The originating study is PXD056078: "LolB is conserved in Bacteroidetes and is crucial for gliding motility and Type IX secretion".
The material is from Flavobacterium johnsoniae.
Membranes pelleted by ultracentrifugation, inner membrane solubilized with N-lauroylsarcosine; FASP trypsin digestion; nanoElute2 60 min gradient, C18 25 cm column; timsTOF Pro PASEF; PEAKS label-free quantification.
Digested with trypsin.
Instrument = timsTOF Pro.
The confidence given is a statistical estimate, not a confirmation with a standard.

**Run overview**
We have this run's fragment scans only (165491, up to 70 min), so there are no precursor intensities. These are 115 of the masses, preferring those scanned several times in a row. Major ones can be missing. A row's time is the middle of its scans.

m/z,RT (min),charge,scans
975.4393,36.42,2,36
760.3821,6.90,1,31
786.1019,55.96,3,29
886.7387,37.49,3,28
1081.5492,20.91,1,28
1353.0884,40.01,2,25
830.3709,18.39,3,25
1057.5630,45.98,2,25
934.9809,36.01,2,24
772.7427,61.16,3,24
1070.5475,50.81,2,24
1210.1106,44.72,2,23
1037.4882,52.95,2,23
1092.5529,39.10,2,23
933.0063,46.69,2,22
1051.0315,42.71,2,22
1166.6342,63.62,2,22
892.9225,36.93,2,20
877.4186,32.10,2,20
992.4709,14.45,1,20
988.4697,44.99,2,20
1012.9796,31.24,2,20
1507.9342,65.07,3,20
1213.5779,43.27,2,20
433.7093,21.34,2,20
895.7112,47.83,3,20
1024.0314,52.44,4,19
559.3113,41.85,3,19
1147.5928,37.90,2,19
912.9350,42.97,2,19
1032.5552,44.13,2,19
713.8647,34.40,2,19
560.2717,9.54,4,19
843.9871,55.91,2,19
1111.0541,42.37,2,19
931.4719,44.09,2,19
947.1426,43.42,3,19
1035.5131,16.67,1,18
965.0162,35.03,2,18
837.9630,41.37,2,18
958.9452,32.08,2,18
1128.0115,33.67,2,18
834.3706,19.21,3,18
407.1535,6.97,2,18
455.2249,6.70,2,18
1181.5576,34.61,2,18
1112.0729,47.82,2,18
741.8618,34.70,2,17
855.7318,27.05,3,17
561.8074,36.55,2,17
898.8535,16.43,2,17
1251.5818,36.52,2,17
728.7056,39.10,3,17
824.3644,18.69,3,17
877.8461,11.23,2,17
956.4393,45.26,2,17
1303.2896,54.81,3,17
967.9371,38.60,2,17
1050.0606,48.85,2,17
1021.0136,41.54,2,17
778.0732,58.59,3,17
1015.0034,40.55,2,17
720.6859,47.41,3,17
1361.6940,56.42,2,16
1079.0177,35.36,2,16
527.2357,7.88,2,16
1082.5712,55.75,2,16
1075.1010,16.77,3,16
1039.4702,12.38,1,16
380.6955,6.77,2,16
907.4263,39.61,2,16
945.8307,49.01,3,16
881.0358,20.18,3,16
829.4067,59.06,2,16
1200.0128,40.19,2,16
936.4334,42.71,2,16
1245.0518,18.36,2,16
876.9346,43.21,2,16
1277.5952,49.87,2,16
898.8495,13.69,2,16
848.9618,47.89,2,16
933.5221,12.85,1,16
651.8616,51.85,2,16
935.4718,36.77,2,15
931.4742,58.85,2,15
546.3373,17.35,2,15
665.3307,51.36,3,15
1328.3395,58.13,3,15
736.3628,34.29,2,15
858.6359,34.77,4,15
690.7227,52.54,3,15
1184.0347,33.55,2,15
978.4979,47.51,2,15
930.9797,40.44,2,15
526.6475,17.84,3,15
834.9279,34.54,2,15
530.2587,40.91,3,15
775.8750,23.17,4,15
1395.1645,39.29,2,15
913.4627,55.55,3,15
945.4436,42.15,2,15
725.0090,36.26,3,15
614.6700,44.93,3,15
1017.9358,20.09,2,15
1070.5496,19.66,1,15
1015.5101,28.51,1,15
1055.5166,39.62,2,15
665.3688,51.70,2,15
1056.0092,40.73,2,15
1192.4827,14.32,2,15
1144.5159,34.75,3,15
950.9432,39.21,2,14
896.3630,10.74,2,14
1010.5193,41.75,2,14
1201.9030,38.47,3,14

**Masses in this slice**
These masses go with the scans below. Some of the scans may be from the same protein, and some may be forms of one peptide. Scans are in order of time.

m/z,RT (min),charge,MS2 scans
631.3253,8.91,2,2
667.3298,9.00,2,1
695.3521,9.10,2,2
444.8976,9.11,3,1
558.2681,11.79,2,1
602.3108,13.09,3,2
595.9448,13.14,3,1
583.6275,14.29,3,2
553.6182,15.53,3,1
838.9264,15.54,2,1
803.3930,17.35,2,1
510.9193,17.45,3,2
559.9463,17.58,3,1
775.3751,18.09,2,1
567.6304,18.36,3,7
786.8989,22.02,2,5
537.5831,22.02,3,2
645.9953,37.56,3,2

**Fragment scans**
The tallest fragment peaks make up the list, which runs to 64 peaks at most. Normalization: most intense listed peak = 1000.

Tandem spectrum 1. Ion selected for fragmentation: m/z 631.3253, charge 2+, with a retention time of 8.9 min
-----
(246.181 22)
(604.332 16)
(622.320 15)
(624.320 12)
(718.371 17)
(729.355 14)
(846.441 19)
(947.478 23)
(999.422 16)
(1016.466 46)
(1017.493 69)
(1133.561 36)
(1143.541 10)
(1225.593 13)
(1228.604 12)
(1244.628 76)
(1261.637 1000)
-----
What each peak is: 246.181: y2 | 604.332: y6 | 718.371: y7 | 846.441: y8 | 947.478: y9 | 1133.561: y11 | 729.355: b7 | 1016.466: b10 | 999.422: b10-NH3 | 622.320: prec-H2O 2+ | 1261.637: prec
Proposed peptides:
  KDATQNAATDVK (prob. 99%)

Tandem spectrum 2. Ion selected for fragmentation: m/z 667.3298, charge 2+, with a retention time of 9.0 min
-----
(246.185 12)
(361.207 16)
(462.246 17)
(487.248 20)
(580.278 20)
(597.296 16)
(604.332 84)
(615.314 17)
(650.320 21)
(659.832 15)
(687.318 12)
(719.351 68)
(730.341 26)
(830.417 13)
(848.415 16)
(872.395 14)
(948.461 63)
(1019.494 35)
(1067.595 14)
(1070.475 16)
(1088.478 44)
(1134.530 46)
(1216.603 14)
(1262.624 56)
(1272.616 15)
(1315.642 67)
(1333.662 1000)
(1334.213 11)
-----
Compared with scan 1, the neutral mass is about 72.01 Da heavier. Shared peaks include scan 1's y2 and y6. Moved by the same mass: that scan's b10 to 1088.478 (b11 here), y9 to 1019.494 (y10 here).
What each peak is: 246.185: y2 | 361.207: y3 | 604.332: y6 | 719.351: y7 | 948.461: y9 | 1019.494: y10 | 1134.530: y11 | 1262.624: y12 | 487.248: b5 | 615.314: b6 | 730.341: b7 | 872.395: b9 | 1088.478: b11 | 597.296: b6-H2O | 1070.475: b11-H2O | 1333.662: prec
Proposed peptides:
  AKDATQN(deam)AATDVK (prob. 99%)

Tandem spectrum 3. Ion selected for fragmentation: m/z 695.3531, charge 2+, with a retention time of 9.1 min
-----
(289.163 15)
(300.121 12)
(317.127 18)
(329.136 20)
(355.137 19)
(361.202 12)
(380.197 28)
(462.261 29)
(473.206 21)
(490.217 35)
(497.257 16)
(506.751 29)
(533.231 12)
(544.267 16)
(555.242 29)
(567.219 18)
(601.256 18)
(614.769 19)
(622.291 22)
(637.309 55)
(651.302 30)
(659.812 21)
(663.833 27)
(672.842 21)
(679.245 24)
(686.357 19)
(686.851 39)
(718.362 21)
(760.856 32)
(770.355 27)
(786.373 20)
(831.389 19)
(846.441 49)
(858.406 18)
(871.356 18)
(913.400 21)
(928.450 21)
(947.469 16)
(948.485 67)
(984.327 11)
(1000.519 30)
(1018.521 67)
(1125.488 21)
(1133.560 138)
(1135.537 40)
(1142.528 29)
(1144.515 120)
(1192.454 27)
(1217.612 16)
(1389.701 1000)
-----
Against scan 2, this peptide measures about 56.05 Da heavier. Shared peaks include scan 2's y3. Moved by the same mass: scan 2's b7 to 786.373, b9 to 928.450, b11 to 1144.515.
What each peak is: 361.202: y3 | 462.261: y4 | 718.362: y7 | 846.441: y8 | 947.469: y9 | 1018.521: y10 | 1133.560: y11 | 544.267: b5 | 786.373: b7 | 928.450: b9 | 1144.515: b11 | 622.291: b12 2+ | 1000.519: y10-H2O | 686.357: prec-H2O 2+ | 686.851: prec-NH3 2+
Proposed peptides:
  AK(cam)DATQNAATDVK (prob. 55%)
  (cam)-AKDATQNAATDVK (prob. 15%)
The doubt is over which residue is modified.

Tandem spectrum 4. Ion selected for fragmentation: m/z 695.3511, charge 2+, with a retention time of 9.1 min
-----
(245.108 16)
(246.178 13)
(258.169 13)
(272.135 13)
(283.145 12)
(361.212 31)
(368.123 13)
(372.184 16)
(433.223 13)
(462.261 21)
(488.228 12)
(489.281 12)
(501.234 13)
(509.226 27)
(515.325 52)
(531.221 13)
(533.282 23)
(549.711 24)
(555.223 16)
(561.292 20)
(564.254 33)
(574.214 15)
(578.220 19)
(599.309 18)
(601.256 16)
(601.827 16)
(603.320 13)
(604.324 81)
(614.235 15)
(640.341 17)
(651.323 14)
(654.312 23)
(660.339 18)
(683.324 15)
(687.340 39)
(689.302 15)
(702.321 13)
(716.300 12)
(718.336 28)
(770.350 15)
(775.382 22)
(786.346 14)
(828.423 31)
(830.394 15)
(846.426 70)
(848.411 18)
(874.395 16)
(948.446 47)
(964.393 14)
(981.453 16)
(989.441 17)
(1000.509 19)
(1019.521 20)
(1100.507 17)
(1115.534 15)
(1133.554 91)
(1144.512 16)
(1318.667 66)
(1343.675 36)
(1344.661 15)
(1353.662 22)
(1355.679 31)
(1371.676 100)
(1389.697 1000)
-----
Relative to scan 2, the neutral mass is about 56.04 Da heavier. Recurring here: that scan's y2, y3 and y6. Moved by the same mass: scan 2's b11 to 1144.512, y12 to 1318.667.
What each peak is: 246.178: y2 | 361.212: y3 | 462.261: y4 | 533.282: y5 | 604.324: y6 | 846.426: y8 | 1133.554: y11 | 1318.667: y12 | 372.184: b3 | 1144.512: b11 | 828.423: y8-H2O | 1000.509: y10-H2O | 1115.534: y11-H2O | 651.323: y12-NH3 2+ | 654.312: b6-H2O | 564.254: b11-NH3 2+ | 1389.697: prec
Proposed peptides:
  AK(cam)DATQNAATDVK (prob. 65%)
  (cam)-AKDATQNAATDVK (prob. 10%)
The doubt is over which residue is modified.

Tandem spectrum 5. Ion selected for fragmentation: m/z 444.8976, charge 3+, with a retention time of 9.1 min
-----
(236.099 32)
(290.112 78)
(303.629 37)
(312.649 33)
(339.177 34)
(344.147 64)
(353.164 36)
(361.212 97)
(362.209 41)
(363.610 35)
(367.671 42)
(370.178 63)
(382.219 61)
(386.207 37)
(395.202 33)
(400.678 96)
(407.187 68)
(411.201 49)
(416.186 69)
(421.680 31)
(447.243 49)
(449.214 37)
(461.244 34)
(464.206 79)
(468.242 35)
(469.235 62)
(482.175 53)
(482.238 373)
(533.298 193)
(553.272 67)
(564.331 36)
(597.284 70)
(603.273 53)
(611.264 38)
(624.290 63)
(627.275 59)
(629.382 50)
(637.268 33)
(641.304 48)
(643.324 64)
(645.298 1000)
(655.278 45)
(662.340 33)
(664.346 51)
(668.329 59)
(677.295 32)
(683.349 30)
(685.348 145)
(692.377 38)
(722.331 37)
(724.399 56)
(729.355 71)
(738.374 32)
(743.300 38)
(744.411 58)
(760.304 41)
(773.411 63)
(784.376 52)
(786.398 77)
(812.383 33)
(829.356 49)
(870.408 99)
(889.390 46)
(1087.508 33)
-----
Compared with scan 2, this peptide measures about 0.97 Da lighter. The peaks in common include that scan's y3. Moved by the same mass: that scan's b7 to 729.355, b11 to 1087.508.
What each peak is: 361.212: y3 | 533.298: y5 | 386.207: b4 | 729.355: b7 | 1087.508: b11
Proposed peptides:
  AKDATQNAATDVK (prob. 90%)

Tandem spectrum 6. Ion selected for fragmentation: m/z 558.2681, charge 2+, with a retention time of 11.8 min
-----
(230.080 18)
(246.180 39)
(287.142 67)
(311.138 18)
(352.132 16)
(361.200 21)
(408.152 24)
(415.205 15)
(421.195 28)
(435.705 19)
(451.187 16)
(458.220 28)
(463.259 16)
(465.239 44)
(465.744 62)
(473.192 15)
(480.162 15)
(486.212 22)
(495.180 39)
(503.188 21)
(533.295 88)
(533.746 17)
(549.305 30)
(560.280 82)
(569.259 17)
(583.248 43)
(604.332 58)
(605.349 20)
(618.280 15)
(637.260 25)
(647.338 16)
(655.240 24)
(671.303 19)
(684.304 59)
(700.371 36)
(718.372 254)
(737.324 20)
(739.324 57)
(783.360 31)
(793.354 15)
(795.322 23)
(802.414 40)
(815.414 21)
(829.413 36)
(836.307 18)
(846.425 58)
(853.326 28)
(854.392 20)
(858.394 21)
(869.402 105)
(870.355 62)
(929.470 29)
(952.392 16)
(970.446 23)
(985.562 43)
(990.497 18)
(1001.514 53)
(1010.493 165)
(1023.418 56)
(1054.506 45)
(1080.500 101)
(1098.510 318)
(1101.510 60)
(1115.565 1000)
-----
Compared with scan 1, the neutral mass is about 146.11 Da lighter. Recurring here: that scan's y2, y6, y7 and y8. Moved by the same mass: that scan's b7 to 583.248 (b6 here), b10 to 870.355 (b9 here).
What each peak is: 246.180: y2 | 533.295: y5 | 604.332: y6 | 718.372: y7 | 846.425: y8 | 929.470: y9 | 465.239: y9 2+ | 583.248: b6 | 870.355: b9 | 700.371: y7-H2O | 829.413: y8-NH3 | 415.205: y8-NH3 2+ | 495.180: b5-NH3 | 637.260: b7-NH3 | 737.324: b8-H2O | 853.326: b9-NH3 | 952.392: b10-NH3
Proposed peptides:
  DAT(-h2o)QNAATDVK (prob. 85%)

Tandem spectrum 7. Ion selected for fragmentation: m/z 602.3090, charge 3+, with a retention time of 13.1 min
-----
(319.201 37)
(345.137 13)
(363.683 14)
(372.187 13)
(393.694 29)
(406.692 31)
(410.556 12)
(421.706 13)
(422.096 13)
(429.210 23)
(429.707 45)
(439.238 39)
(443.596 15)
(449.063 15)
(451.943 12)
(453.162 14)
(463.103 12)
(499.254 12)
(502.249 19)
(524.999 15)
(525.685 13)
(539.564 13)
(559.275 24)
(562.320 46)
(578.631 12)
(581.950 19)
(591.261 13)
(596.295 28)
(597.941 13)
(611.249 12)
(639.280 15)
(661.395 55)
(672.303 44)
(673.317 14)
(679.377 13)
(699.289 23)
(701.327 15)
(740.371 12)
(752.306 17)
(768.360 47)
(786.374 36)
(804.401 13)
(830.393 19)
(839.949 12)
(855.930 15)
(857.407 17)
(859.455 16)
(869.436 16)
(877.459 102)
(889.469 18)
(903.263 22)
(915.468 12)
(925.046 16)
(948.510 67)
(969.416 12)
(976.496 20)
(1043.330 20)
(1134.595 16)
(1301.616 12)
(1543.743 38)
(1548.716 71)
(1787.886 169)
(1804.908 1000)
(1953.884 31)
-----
What each peak is: 319.201: y3 | 562.320: y5 | 661.395: y6 | 877.459: y8 | 439.238: y8 2+ | 948.510: y9 | 578.631: y16 3+ | 372.187: b3 | 786.374: b7 | 393.694: b7 2+ | 857.407: b8 | 429.210: b8 2+ | 859.455: y8-H2O | 768.360: b7-H2O | 596.295: prec-H2O 3+ | 1804.908: prec
Proposed peptides:
  AK(cam)DATQNAATDVKDATK (prob. 25%)
  (cam)-AKDATQNAATDVKDATK (prob. 10%)
The doubt is over which residue is modified.

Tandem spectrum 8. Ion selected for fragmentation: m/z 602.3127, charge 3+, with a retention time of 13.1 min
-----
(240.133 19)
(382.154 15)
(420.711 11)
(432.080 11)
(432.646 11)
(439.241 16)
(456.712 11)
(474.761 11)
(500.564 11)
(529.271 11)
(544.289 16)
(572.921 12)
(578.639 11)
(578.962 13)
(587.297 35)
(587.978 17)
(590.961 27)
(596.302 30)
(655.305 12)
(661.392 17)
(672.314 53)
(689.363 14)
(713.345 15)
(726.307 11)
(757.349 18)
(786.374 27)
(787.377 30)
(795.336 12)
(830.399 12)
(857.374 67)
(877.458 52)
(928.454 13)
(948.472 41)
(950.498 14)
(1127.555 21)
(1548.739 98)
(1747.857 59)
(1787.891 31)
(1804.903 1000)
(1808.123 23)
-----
What each peak is: 661.392: y6 | 877.458: y8 | 439.241: y8 2+ | 474.761: y9 2+ | 1548.739: y15 | 786.374: b7 | 928.454: b9 | 240.133: b2-NH3 | 655.305: b6-NH3 | 596.302: prec-H2O 3+ | 1804.903: prec
Proposed peptides:
  AK(cam)DATQNAATDVKDATK (prob. 30%)
  (cam)-AKDATQNAATDVKDATK (prob. 5%)
The doubt is over which residue is modified.

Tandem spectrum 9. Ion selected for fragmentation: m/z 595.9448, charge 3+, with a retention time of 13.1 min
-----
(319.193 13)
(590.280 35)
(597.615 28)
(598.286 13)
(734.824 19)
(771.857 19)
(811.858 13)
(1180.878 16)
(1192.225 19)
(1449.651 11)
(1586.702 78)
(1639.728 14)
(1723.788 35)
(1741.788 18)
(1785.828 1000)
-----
What each peak is: 319.193: y3 | 1586.702: y15 | 1639.728: b16 | 598.286: b6-NH3 | 1449.651: b14-H2O | 811.858: b16-NH3 2+ | 590.280: prec-NH3 3+ | 1785.828: prec
Proposed peptides:
  AKDATQNAATDVKDATK and a calcium ion in place of two protons (+37.947 Da), position not fixed by the fragments (prob. 40%)

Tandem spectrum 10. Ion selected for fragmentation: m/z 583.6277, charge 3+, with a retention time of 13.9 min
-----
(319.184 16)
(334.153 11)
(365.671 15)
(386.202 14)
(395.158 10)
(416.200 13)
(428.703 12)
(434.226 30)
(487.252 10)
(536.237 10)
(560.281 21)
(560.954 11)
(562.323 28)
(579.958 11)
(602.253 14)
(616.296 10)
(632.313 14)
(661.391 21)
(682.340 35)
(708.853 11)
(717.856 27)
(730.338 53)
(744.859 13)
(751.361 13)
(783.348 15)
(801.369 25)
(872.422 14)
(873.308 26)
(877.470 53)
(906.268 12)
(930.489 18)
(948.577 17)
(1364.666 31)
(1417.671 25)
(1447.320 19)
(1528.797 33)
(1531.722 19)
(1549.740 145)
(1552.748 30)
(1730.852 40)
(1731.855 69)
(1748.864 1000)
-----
Compared with scan 2, this peptide measures about 415.22 Da heavier. Recurring here: scan 2's b5 and b7. Shifted by that mass: that scan's y2 to 661.391 (y6 here), y11 to 1549.740 (y15 here).
What each peak is: 434.226: y4 | 562.323: y5 | 661.391: y6 | 877.470: y8 | 682.340: y13 2+ | 717.856: y14 2+ | 1549.740: y15 | 386.202: b4 | 487.252: b5 | 616.296: b6 | 730.338: b7 | 365.671: b7 2+ | 801.369: b8 | 872.422: b9 | 751.361: b15 2+ | 930.489: y9-H2O | 1417.671: y14-NH3 | 708.853: y14-H2O 2+ | 1531.722: y15-H2O | 536.237: b11-NH3 2+ | 1748.864: prec
Proposed peptides:
  AKDATQ(deam)NAATDVKDATK (prob. 80%)
  AKDATQN(deam)AATDVKDATK (prob. 20%)
The doubt is over which residue is modified.

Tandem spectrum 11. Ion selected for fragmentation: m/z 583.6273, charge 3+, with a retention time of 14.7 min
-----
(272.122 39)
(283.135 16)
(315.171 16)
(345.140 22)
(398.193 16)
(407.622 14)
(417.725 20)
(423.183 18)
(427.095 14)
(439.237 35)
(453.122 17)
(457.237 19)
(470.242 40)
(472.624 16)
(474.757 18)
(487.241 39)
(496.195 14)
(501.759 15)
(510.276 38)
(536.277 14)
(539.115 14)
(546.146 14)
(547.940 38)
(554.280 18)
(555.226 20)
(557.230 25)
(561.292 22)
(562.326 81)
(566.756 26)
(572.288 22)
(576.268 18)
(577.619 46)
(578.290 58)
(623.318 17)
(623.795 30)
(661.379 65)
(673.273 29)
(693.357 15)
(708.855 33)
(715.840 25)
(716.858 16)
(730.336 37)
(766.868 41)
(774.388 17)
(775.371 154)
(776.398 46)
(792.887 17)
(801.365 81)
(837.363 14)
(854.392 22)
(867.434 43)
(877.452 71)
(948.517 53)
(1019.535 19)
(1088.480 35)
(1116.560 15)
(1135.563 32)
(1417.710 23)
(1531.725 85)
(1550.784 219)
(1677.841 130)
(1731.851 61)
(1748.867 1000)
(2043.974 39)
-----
Compared with scan 2, the neutral mass is about 415.22 Da heavier. Recurring here: that scan's b7 and b11. Moved by the same mass: that scan's y6 to 1019.535 (y10 here), y12 to 1677.841 (y16 here).
What each peak is: 562.326: y5 | 661.379: y6 | 877.452: y8 | 439.237: y8 2+ | 948.517: y9 | 474.757: y9 2+ | 1019.535: y10 | 510.276: y10 2+ | 775.371: y15 2+ | 1677.841: y16 | 315.171: b3 | 730.336: b7 | 801.365: b8 | 487.241: b10 2+ | 1088.480: b11 | 715.840: b14 2+ | 501.759: y10-NH3 2+ | 1116.560: y11-H2O | 708.855: y14-H2O 2+ | 1531.725: y15-H2O | 766.868: y15-NH3 2+ | 854.392: b9-H2O | 792.887: b16-H2O 2+ | 577.619: prec-H2O 3+ | 1748.867: prec | 345.140: TQN(deam) internal
Proposed peptides:
  AKDATQN(deam)AATDVKDATK (prob. 60%)
  AKDATQ(deam)NAATDVKDATK (prob. 35%)
The doubt is over which residue is modified.

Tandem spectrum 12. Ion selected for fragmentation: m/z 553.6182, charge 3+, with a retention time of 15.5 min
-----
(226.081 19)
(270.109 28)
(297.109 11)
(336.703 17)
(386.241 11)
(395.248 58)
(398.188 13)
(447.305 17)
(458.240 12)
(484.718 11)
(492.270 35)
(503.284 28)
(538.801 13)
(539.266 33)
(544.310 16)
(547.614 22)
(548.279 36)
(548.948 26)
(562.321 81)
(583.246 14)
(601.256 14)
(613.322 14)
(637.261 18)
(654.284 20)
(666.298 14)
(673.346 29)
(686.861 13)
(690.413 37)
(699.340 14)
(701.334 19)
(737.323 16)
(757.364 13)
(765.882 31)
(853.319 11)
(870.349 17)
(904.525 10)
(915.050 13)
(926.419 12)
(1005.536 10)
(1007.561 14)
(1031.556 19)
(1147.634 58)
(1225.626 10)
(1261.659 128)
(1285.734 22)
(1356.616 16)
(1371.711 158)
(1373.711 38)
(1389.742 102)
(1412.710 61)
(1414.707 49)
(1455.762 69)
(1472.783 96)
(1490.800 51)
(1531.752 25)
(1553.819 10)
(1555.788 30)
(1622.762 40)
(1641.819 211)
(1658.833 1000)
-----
Against scan 6, the neutral mass is about 543.31 Da heavier. Recurring here: that scan's b6 and b9. Shifted by that mass: that scan's y6 to 1147.634 (y11 here), y7 to 1261.659 (y12 here), y8 to 1389.742 (y13 here), y9 to 1472.783 (y14 here).
What each peak is: 562.321: y5 | 690.413: y6 | 395.248: y7 2+ | 904.525: y8 | 503.284: y9 2+ | 538.801: y10 2+ | 1147.634: y11 | 1261.659: y12 | 1389.742: y13 | 1472.783: y14 | 270.109: b3 | 583.246: b6 | 654.284: b7 | 870.349: b9 | 544.310: y5-H2O | 336.703: y6-H2O 2+ | 386.241: y7-H2O 2+ | 1371.711: y13-H2O | 686.861: y13-NH3 2+ | 1455.762: y14-NH3 | 637.261: b7-NH3 | 737.323: b8-H2O | 853.319: b9-NH3 | 547.614: prec-H2O 3+ | 1658.833: prec
Proposed peptides:
  DAT(-h2o)QNAATDVKDATKK (prob. 55%)
  D(-h2o)ATQNAATDVKDATKK (prob. 35%)
The doubt is over which residue is modified.

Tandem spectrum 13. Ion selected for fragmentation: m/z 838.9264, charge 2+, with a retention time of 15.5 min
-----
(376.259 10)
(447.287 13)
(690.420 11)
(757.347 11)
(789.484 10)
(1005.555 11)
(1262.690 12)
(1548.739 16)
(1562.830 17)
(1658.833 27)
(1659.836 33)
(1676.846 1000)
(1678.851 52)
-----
What each peak is: 376.259: y3 | 447.287: y4 | 690.420: y6 | 789.484: y7 | 1005.555: y9 | 757.347: b15-NH3 2+ | 1676.846: prec
Proposed peptides:
  DATQNAATDVKDATKK (prob. 90%)

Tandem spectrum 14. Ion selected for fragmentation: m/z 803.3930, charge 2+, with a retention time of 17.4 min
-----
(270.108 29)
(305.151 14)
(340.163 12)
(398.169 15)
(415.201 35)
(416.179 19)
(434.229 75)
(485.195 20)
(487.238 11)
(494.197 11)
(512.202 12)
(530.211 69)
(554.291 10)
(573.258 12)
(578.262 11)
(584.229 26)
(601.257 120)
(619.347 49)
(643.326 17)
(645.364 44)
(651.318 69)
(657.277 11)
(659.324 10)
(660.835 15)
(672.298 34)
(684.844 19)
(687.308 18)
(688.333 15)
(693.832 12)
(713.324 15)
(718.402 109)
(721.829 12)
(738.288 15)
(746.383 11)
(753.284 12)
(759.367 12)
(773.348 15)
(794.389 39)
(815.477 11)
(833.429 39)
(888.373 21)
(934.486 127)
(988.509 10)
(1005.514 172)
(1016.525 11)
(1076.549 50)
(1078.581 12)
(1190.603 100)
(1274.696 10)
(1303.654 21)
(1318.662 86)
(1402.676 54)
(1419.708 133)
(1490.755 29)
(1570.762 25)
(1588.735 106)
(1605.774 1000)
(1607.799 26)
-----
Relative to scan 13, this peptide measures about 71.07 Da lighter. Moved by the same mass: scan 13's y6 to 619.347 (y5 here), y7 to 718.402 (y6 here), y9 to 934.486 (y8 here).
What each peak is: 434.229: y4 | 619.347: y5 | 718.402: y6 | 833.429: y7 | 934.486: y8 | 1005.514: y9 | 1076.549: y10 | 1190.603: y11 | 1318.662: y12 | 1419.708: y13 | 1490.755: y14 | 416.179: b4 | 530.211: b5 | 601.257: b6 | 672.298: b7 | 773.348: b8 | 888.373: b9 | 988.509: y9-NH3 | 651.318: y12-NH3 2+ | 1402.676: y13-NH3 | 270.108: b3-H2O | 398.169: b4-H2O | 512.202: b5-H2O | 584.229: b6-NH3 | 578.262: b11-NH3 2+ | 721.829: b14-NH3 2+ | 794.389: prec-H2O 2+ | 1605.774: prec
Proposed peptides:
  DATQNAATDVK(cam)DATK (prob. 75%)

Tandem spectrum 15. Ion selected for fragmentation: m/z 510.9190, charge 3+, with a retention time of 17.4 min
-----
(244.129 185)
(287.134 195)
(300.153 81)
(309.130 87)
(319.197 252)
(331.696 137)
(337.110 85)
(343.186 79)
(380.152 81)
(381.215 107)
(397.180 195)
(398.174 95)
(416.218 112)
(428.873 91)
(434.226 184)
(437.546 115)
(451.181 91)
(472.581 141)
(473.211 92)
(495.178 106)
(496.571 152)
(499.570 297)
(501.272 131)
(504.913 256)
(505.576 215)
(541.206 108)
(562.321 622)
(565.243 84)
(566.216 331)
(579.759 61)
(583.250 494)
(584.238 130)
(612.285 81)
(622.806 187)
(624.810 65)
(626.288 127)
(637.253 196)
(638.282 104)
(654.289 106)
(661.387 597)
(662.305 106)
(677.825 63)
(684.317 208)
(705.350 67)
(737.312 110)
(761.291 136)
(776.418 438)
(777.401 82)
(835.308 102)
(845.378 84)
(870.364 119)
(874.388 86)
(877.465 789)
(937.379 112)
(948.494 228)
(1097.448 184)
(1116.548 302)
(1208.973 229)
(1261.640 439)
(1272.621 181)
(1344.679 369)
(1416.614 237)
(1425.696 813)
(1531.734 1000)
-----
What each peak is: 319.197: y3 | 434.226: y4 | 562.321: y5 | 661.387: y6 | 776.418: y7 | 877.465: y8 | 948.494: y9 | 1261.640: y12 | 1344.679: y13 | 398.174: b4 | 583.250: b6 | 654.289: b7 | 870.364: b9 | 416.218: y4-H2O | 501.272: y10-H2O 2+ | 1116.548: y11-NH3 | 622.806: y12-NH3 2+ | 380.152: b4-H2O | 495.178: b5-NH3 | 565.243: b6-H2O | 566.216: b6-NH3 | 637.253: b7-NH3 | 684.317: b14-NH3 2+ | 626.288: a7 | 504.913: prec-H2O 3+ | 244.129: KD internal
Proposed peptides:
  DAT(-h2o)QNAATDVKDATK (prob. 50%)
  D(-h2o)ATQNAATDVKDATK (prob. 40%)
The doubt is over which residue is modified.

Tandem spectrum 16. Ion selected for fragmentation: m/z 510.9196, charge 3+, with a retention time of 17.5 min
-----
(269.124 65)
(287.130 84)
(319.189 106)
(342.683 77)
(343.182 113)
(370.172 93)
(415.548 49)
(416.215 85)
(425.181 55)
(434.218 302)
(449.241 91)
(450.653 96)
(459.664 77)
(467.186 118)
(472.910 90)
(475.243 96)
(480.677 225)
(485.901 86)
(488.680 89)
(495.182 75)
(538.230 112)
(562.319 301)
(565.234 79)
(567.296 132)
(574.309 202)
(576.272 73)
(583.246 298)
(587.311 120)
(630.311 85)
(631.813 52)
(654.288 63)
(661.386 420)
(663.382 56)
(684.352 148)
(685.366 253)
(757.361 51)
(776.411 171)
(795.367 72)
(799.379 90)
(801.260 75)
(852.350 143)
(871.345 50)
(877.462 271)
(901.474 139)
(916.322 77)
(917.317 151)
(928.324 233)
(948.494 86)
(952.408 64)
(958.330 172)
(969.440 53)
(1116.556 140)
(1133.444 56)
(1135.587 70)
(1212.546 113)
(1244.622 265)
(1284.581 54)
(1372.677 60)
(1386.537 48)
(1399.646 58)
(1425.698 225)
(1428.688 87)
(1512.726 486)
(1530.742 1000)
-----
Relative to scan 6, the neutral mass is about 415.22 Da heavier. Recurring here: scan 6's b6. Moved by the same mass: scan 6's y2 to 661.386 (y6 here), y5 to 948.494 (y9 here).
What each peak is: 434.218: y4 | 562.319: y5 | 661.386: y6 | 776.411: y7 | 877.462: y8 | 948.494: y9 | 567.296: y11 2+ | 583.246: b6 | 654.288: b7 | 969.440: b10 | 1212.546: b12 | 416.215: y4-H2O | 1116.556: y11-NH3 | 1244.622: y12-NH3 | 495.182: b5-NH3 | 565.234: b6-H2O | 852.350: b9-H2O | 952.408: b10-NH3 | 1530.742: prec
Proposed peptides:
  DAT(-h2o)QNAATDVKDATK (prob. 50%)
  D(-h2o)ATQNAATDVKDATK (prob. 35%)
The doubt is over which residue is modified.

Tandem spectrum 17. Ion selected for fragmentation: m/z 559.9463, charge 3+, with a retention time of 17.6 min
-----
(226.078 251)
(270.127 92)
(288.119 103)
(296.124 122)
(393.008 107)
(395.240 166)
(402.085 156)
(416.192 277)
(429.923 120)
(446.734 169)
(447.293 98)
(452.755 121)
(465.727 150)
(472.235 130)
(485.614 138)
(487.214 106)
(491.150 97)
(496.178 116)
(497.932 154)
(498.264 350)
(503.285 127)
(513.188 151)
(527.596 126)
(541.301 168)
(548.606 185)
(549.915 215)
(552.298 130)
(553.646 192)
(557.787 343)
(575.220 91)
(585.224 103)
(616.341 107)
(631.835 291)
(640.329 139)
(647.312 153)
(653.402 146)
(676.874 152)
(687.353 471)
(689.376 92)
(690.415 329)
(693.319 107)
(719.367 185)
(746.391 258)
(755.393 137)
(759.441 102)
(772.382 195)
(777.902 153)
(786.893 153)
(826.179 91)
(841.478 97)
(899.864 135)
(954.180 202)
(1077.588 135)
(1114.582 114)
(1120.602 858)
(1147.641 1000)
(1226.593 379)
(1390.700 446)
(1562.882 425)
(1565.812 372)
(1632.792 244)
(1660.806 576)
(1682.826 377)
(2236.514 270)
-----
What each peak is: 447.293: y4 | 690.415: y6 | 395.240: y7 2+ | 452.755: y8 2+ | 503.285: y9 2+ | 1147.641: y11 | 631.835: y12 2+ | 1390.700: y13 | 746.391: y14 2+ | 288.119: b3 | 687.353: y13-NH3 2+ | 513.188: b5-H2O | 585.224: b6-NH3 | 693.319: b14-H2O 2+
Proposed peptides:
  DATQN(deam)AATDVKDATKK (prob. 90%)

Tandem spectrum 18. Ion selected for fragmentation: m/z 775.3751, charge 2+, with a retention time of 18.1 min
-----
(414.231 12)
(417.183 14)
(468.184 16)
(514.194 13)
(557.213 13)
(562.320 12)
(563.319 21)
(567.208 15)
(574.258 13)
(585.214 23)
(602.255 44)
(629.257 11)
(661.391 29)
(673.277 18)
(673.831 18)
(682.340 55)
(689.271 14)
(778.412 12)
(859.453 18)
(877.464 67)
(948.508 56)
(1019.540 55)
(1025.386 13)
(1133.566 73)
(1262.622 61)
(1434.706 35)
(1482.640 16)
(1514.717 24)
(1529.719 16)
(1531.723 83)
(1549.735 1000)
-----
Relative to scan 17, the neutral mass is about 128.08 Da lighter. Shifted by that mass, divided by the ion's charge: that scan's y6 to 562.320 (y5 here), y11 to 1019.540 (y10 here), y13 to 1262.622 (y12 here), y14 2+ to 682.340 (y13 2+ here).
What each peak is: 562.320: y5 | 661.391: y6 | 877.464: y8 | 948.508: y9 | 1019.540: y10 | 1262.622: y12 | 682.340: y13 2+ | 1434.706: y14 | 673.277: b7 | 859.453: y8-H2O | 673.831: y13-NH3 2+ | 585.214: b6-NH3 | 1549.735: prec
Proposed peptides:
  DATQ(deam)NAATDVKDATK (prob. 95%)
  DATQN(deam)AATDVKDATK (prob. 5%)
The doubt is over which residue is modified.

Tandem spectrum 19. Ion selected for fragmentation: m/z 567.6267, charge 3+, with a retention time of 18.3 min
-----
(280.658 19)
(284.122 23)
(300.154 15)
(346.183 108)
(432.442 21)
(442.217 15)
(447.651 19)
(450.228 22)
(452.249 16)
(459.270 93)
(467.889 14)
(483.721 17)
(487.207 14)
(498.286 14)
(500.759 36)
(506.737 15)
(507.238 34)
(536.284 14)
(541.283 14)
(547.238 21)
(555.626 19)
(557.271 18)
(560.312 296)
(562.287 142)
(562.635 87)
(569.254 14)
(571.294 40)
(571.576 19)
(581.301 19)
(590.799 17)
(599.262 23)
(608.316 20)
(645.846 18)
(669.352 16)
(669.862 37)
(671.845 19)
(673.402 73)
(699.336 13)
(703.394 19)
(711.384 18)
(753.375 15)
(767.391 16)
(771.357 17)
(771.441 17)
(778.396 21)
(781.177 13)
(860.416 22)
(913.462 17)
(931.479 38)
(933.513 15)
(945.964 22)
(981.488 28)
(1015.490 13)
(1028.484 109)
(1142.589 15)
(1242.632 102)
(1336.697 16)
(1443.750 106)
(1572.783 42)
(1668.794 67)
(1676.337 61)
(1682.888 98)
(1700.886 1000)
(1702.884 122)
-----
What each peak is: 346.183: y3 | 459.270: y4 | 560.312: y5 | 280.658: y5 2+ | 673.402: y6 | 931.479: y8 | 671.845: y12 2+ | 1443.750: y13 | 1572.783: y14 | 450.228: b8 2+ | 1028.484: b9 | 571.294: b10 2+ | 1242.632: b11 | 913.462: y8-H2O | 778.396: y14-NH3 2+ | 753.375: b7-NH3 | 562.287: b10-H2O 2+ | 669.352: b12-H2O 2+ | 1700.886: prec | 284.122: PAD internal
Proposed peptides:
  KETKPADEELTLGNR (prob. 90%)

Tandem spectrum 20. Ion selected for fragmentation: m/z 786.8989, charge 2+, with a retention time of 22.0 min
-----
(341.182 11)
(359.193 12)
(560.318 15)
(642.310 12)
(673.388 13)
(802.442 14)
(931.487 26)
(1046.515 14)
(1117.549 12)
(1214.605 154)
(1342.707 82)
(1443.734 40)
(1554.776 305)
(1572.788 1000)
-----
Compared with scan 19, the neutral mass is about 128.08 Da lighter. Shared peaks include scan 19's y5, y8 and y13.
What each peak is: 560.318: y5 | 802.442: y7 | 931.487: y8 | 1046.515: y9 | 1117.549: y10 | 1214.605: y11 | 1342.707: y12 | 1443.734: y13 | 359.193: b3 | 642.310: b6 | 341.182: b3-H2O | 1572.788: prec
Proposed peptides:
  ETKPADEELTLGNR (prob. 99%)

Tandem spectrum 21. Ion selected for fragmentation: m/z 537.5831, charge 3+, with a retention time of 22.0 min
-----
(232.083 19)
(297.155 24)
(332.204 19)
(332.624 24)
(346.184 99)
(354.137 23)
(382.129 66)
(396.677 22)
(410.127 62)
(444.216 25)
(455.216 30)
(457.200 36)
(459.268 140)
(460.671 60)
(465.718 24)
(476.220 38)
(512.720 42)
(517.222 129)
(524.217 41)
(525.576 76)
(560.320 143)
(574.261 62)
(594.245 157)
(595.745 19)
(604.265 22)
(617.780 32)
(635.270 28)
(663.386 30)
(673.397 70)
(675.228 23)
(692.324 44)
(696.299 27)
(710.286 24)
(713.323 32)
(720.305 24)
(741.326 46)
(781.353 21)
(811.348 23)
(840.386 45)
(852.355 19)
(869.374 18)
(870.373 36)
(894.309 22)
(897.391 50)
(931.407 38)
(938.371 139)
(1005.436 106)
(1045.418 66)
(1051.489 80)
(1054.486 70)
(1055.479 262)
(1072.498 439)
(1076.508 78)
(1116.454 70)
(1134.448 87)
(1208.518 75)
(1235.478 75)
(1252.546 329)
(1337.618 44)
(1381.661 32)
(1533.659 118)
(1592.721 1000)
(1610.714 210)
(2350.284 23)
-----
What each peak is: 346.184: y3 | 459.268: y4 | 560.320: y5 | 673.397: y6 | 1252.546: y11 | 617.780: y11-H2O 2+ | 460.671: b8-H2O 2+ | 1134.448: b10-H2O
Proposed peptides:
  ETKPADEELTLGNR, carrying a calcium ion in place of two protons (+37.947 Da) at an undetermined site (prob. 40%)

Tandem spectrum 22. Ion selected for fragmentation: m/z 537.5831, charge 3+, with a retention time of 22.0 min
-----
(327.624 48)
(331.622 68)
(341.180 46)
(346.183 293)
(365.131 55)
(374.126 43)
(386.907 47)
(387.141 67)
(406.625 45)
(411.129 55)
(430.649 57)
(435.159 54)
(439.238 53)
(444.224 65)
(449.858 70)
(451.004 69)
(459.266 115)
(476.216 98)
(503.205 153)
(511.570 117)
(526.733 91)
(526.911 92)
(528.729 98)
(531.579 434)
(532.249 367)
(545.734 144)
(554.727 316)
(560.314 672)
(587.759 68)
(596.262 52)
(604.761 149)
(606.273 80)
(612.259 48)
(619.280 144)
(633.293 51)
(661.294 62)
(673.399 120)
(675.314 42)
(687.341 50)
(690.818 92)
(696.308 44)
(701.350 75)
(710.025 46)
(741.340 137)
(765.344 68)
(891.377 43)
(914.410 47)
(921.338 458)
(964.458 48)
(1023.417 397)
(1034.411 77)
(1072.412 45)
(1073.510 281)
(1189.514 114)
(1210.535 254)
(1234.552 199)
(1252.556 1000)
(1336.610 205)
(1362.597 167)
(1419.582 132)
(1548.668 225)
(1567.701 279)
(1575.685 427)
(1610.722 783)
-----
Relative to scan 19, the neutral mass is about 90.13 Da lighter. The peaks in common include scan 19's y3, y4, y5 and y6.
What each peak is: 346.183: y3 | 459.266: y4 | 560.314: y5 | 673.399: y6 | 1252.556: y11 | 690.818: y12 2+ | 741.340: y13 2+ | 633.293: b11 2+ | 476.216: y8-H2O 2+ | 1234.552: y11-H2O | 341.180: b3-H2O | 1034.411: b9-NH3 | 1419.582: b13-NH3 | 531.579: prec-H2O 3+ | 1610.722: prec
Proposed peptides:
  ETKPADEELTLGNR, carrying a calcium ion in place of two protons (+37.947 Da) at an undetermined site (prob. 90%)

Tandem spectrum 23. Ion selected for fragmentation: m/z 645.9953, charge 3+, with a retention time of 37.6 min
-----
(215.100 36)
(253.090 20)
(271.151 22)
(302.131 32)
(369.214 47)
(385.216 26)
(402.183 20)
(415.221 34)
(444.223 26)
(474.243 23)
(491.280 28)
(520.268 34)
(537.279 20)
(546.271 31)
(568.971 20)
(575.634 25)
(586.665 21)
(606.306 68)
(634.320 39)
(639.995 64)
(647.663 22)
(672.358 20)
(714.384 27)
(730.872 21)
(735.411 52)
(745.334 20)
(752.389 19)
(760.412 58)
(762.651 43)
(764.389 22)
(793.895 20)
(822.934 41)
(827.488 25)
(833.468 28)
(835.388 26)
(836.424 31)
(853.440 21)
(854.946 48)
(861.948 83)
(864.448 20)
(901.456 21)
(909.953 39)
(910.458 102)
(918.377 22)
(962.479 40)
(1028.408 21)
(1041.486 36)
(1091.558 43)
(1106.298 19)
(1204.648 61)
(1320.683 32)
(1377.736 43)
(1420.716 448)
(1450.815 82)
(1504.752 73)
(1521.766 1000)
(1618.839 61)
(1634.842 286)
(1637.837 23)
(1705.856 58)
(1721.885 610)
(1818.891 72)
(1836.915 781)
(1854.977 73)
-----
What each peak is: 491.280: y5 | 606.306: y6 | 833.468: y8 | 1091.558: y10 | 1204.648: y11 | 1420.716: y13 | 1521.766: y14 | 1634.842: y15 | 1721.885: y16 | 1836.915: y17 | 215.100: b2 | 302.131: b3 | 415.221: b4 | 537.279: y10-H2O 2+ | 1504.752: y14-NH3 | 752.389: y14-H2O 2+ | 1818.891: y17-H2O | 909.953: y17-H2O 2+ | 910.458: y17-NH3 2+ | 639.995: prec-H2O 3+
Proposed peptides:
  VDSLTTDIEEVKDSAVSK (prob. 99%)

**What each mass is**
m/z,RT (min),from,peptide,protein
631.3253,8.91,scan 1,KDATQNAATDVK,Late embryogenesis abundant protein (A0A1M6RQP1)
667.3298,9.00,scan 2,AKDATQN(deam)AATDVK,Late embryogenesis abundant protein (A0A1M6RQP1)
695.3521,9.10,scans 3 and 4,AK(cam)DATQNAATDVK (uncertain),"Late embryogenesis abundant protein (A0A1M6RQP1), if the peptide is right"
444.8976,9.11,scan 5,AKDATQNAATDVK,Late embryogenesis abundant protein (A0A1M6RQP1)
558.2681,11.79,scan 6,DAT(-h2o)QNAATDVK,Late embryogenesis abundant protein (A0A1M6RQP1)
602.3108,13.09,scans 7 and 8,AK(cam)DATQNAATDVKDATK (only a guess),"Late embryogenesis abundant protein (A0A1M6RQP1), if the peptide is right"
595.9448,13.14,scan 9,"AKDATQNAATDVKDATK, carrying a calcium ion in place of two protons (+37.947 Da) at an undetermined site (only a guess)","Late embryogenesis abundant protein (A0A1M6RQP1), if the peptide is right"
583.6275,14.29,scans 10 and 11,AKDATQ(deam)NAATDVKDATK (site uncertain),Late embryogenesis abundant protein (A0A1M6RQP1)
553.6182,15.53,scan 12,DAT(-h2o)QNAATDVKDATKK (site uncertain),Late embryogenesis abundant protein (A0A1M6RQP1)
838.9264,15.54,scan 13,DATQNAATDVKDATKK,Late embryogenesis abundant protein (A0A1M6RQP1)
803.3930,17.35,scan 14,DATQNAATDVK(cam)DATK (uncertain),"Late embryogenesis abundant protein (A0A1M6RQP1), if the peptide is right"
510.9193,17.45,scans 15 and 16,DAT(-h2o)QNAATDVKDATK (site uncertain),Late embryogenesis abundant protein (A0A1M6RQP1)
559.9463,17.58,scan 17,DATQN(deam)AATDVKDATKK,Late embryogenesis abundant protein (A0A1M6RQP1)
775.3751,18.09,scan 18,DATQ(deam)NAATDVKDATK (site uncertain),Late embryogenesis abundant protein (A0A1M6RQP1)
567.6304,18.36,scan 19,KETKPADEELTLGNR,Late embryogenesis abundant protein (A0A1M6RQP1)
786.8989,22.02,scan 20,ETKPADEELTLGNR,Late embryogenesis abundant protein (A0A1M6RQP1)
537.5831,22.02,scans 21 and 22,"ETKPADEELTLGNR, carrying a calcium ion in place of two protons (+37.947 Da) at an undetermined site",Late embryogenesis abundant protein (A0A1M6RQP1)
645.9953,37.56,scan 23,VDSLTTDIEEVKDSAVSK,Late embryogenesis abundant protein (A0A1M6RQP1)

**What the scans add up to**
- Scans 1, 2, 5, 6, 10, 11, 12, 13, 15, 16, 17, 18, 19, 20, 22 and 23: 9 peptides of Late embryogenesis abundant protein (SAMN05444388_101126, A0A1M6RQP1). These scans cover residues 24-56 and 64-81 of its 132 residues. Scans 3, 4, 7, 8, 9, 14 and 21 may belong here too.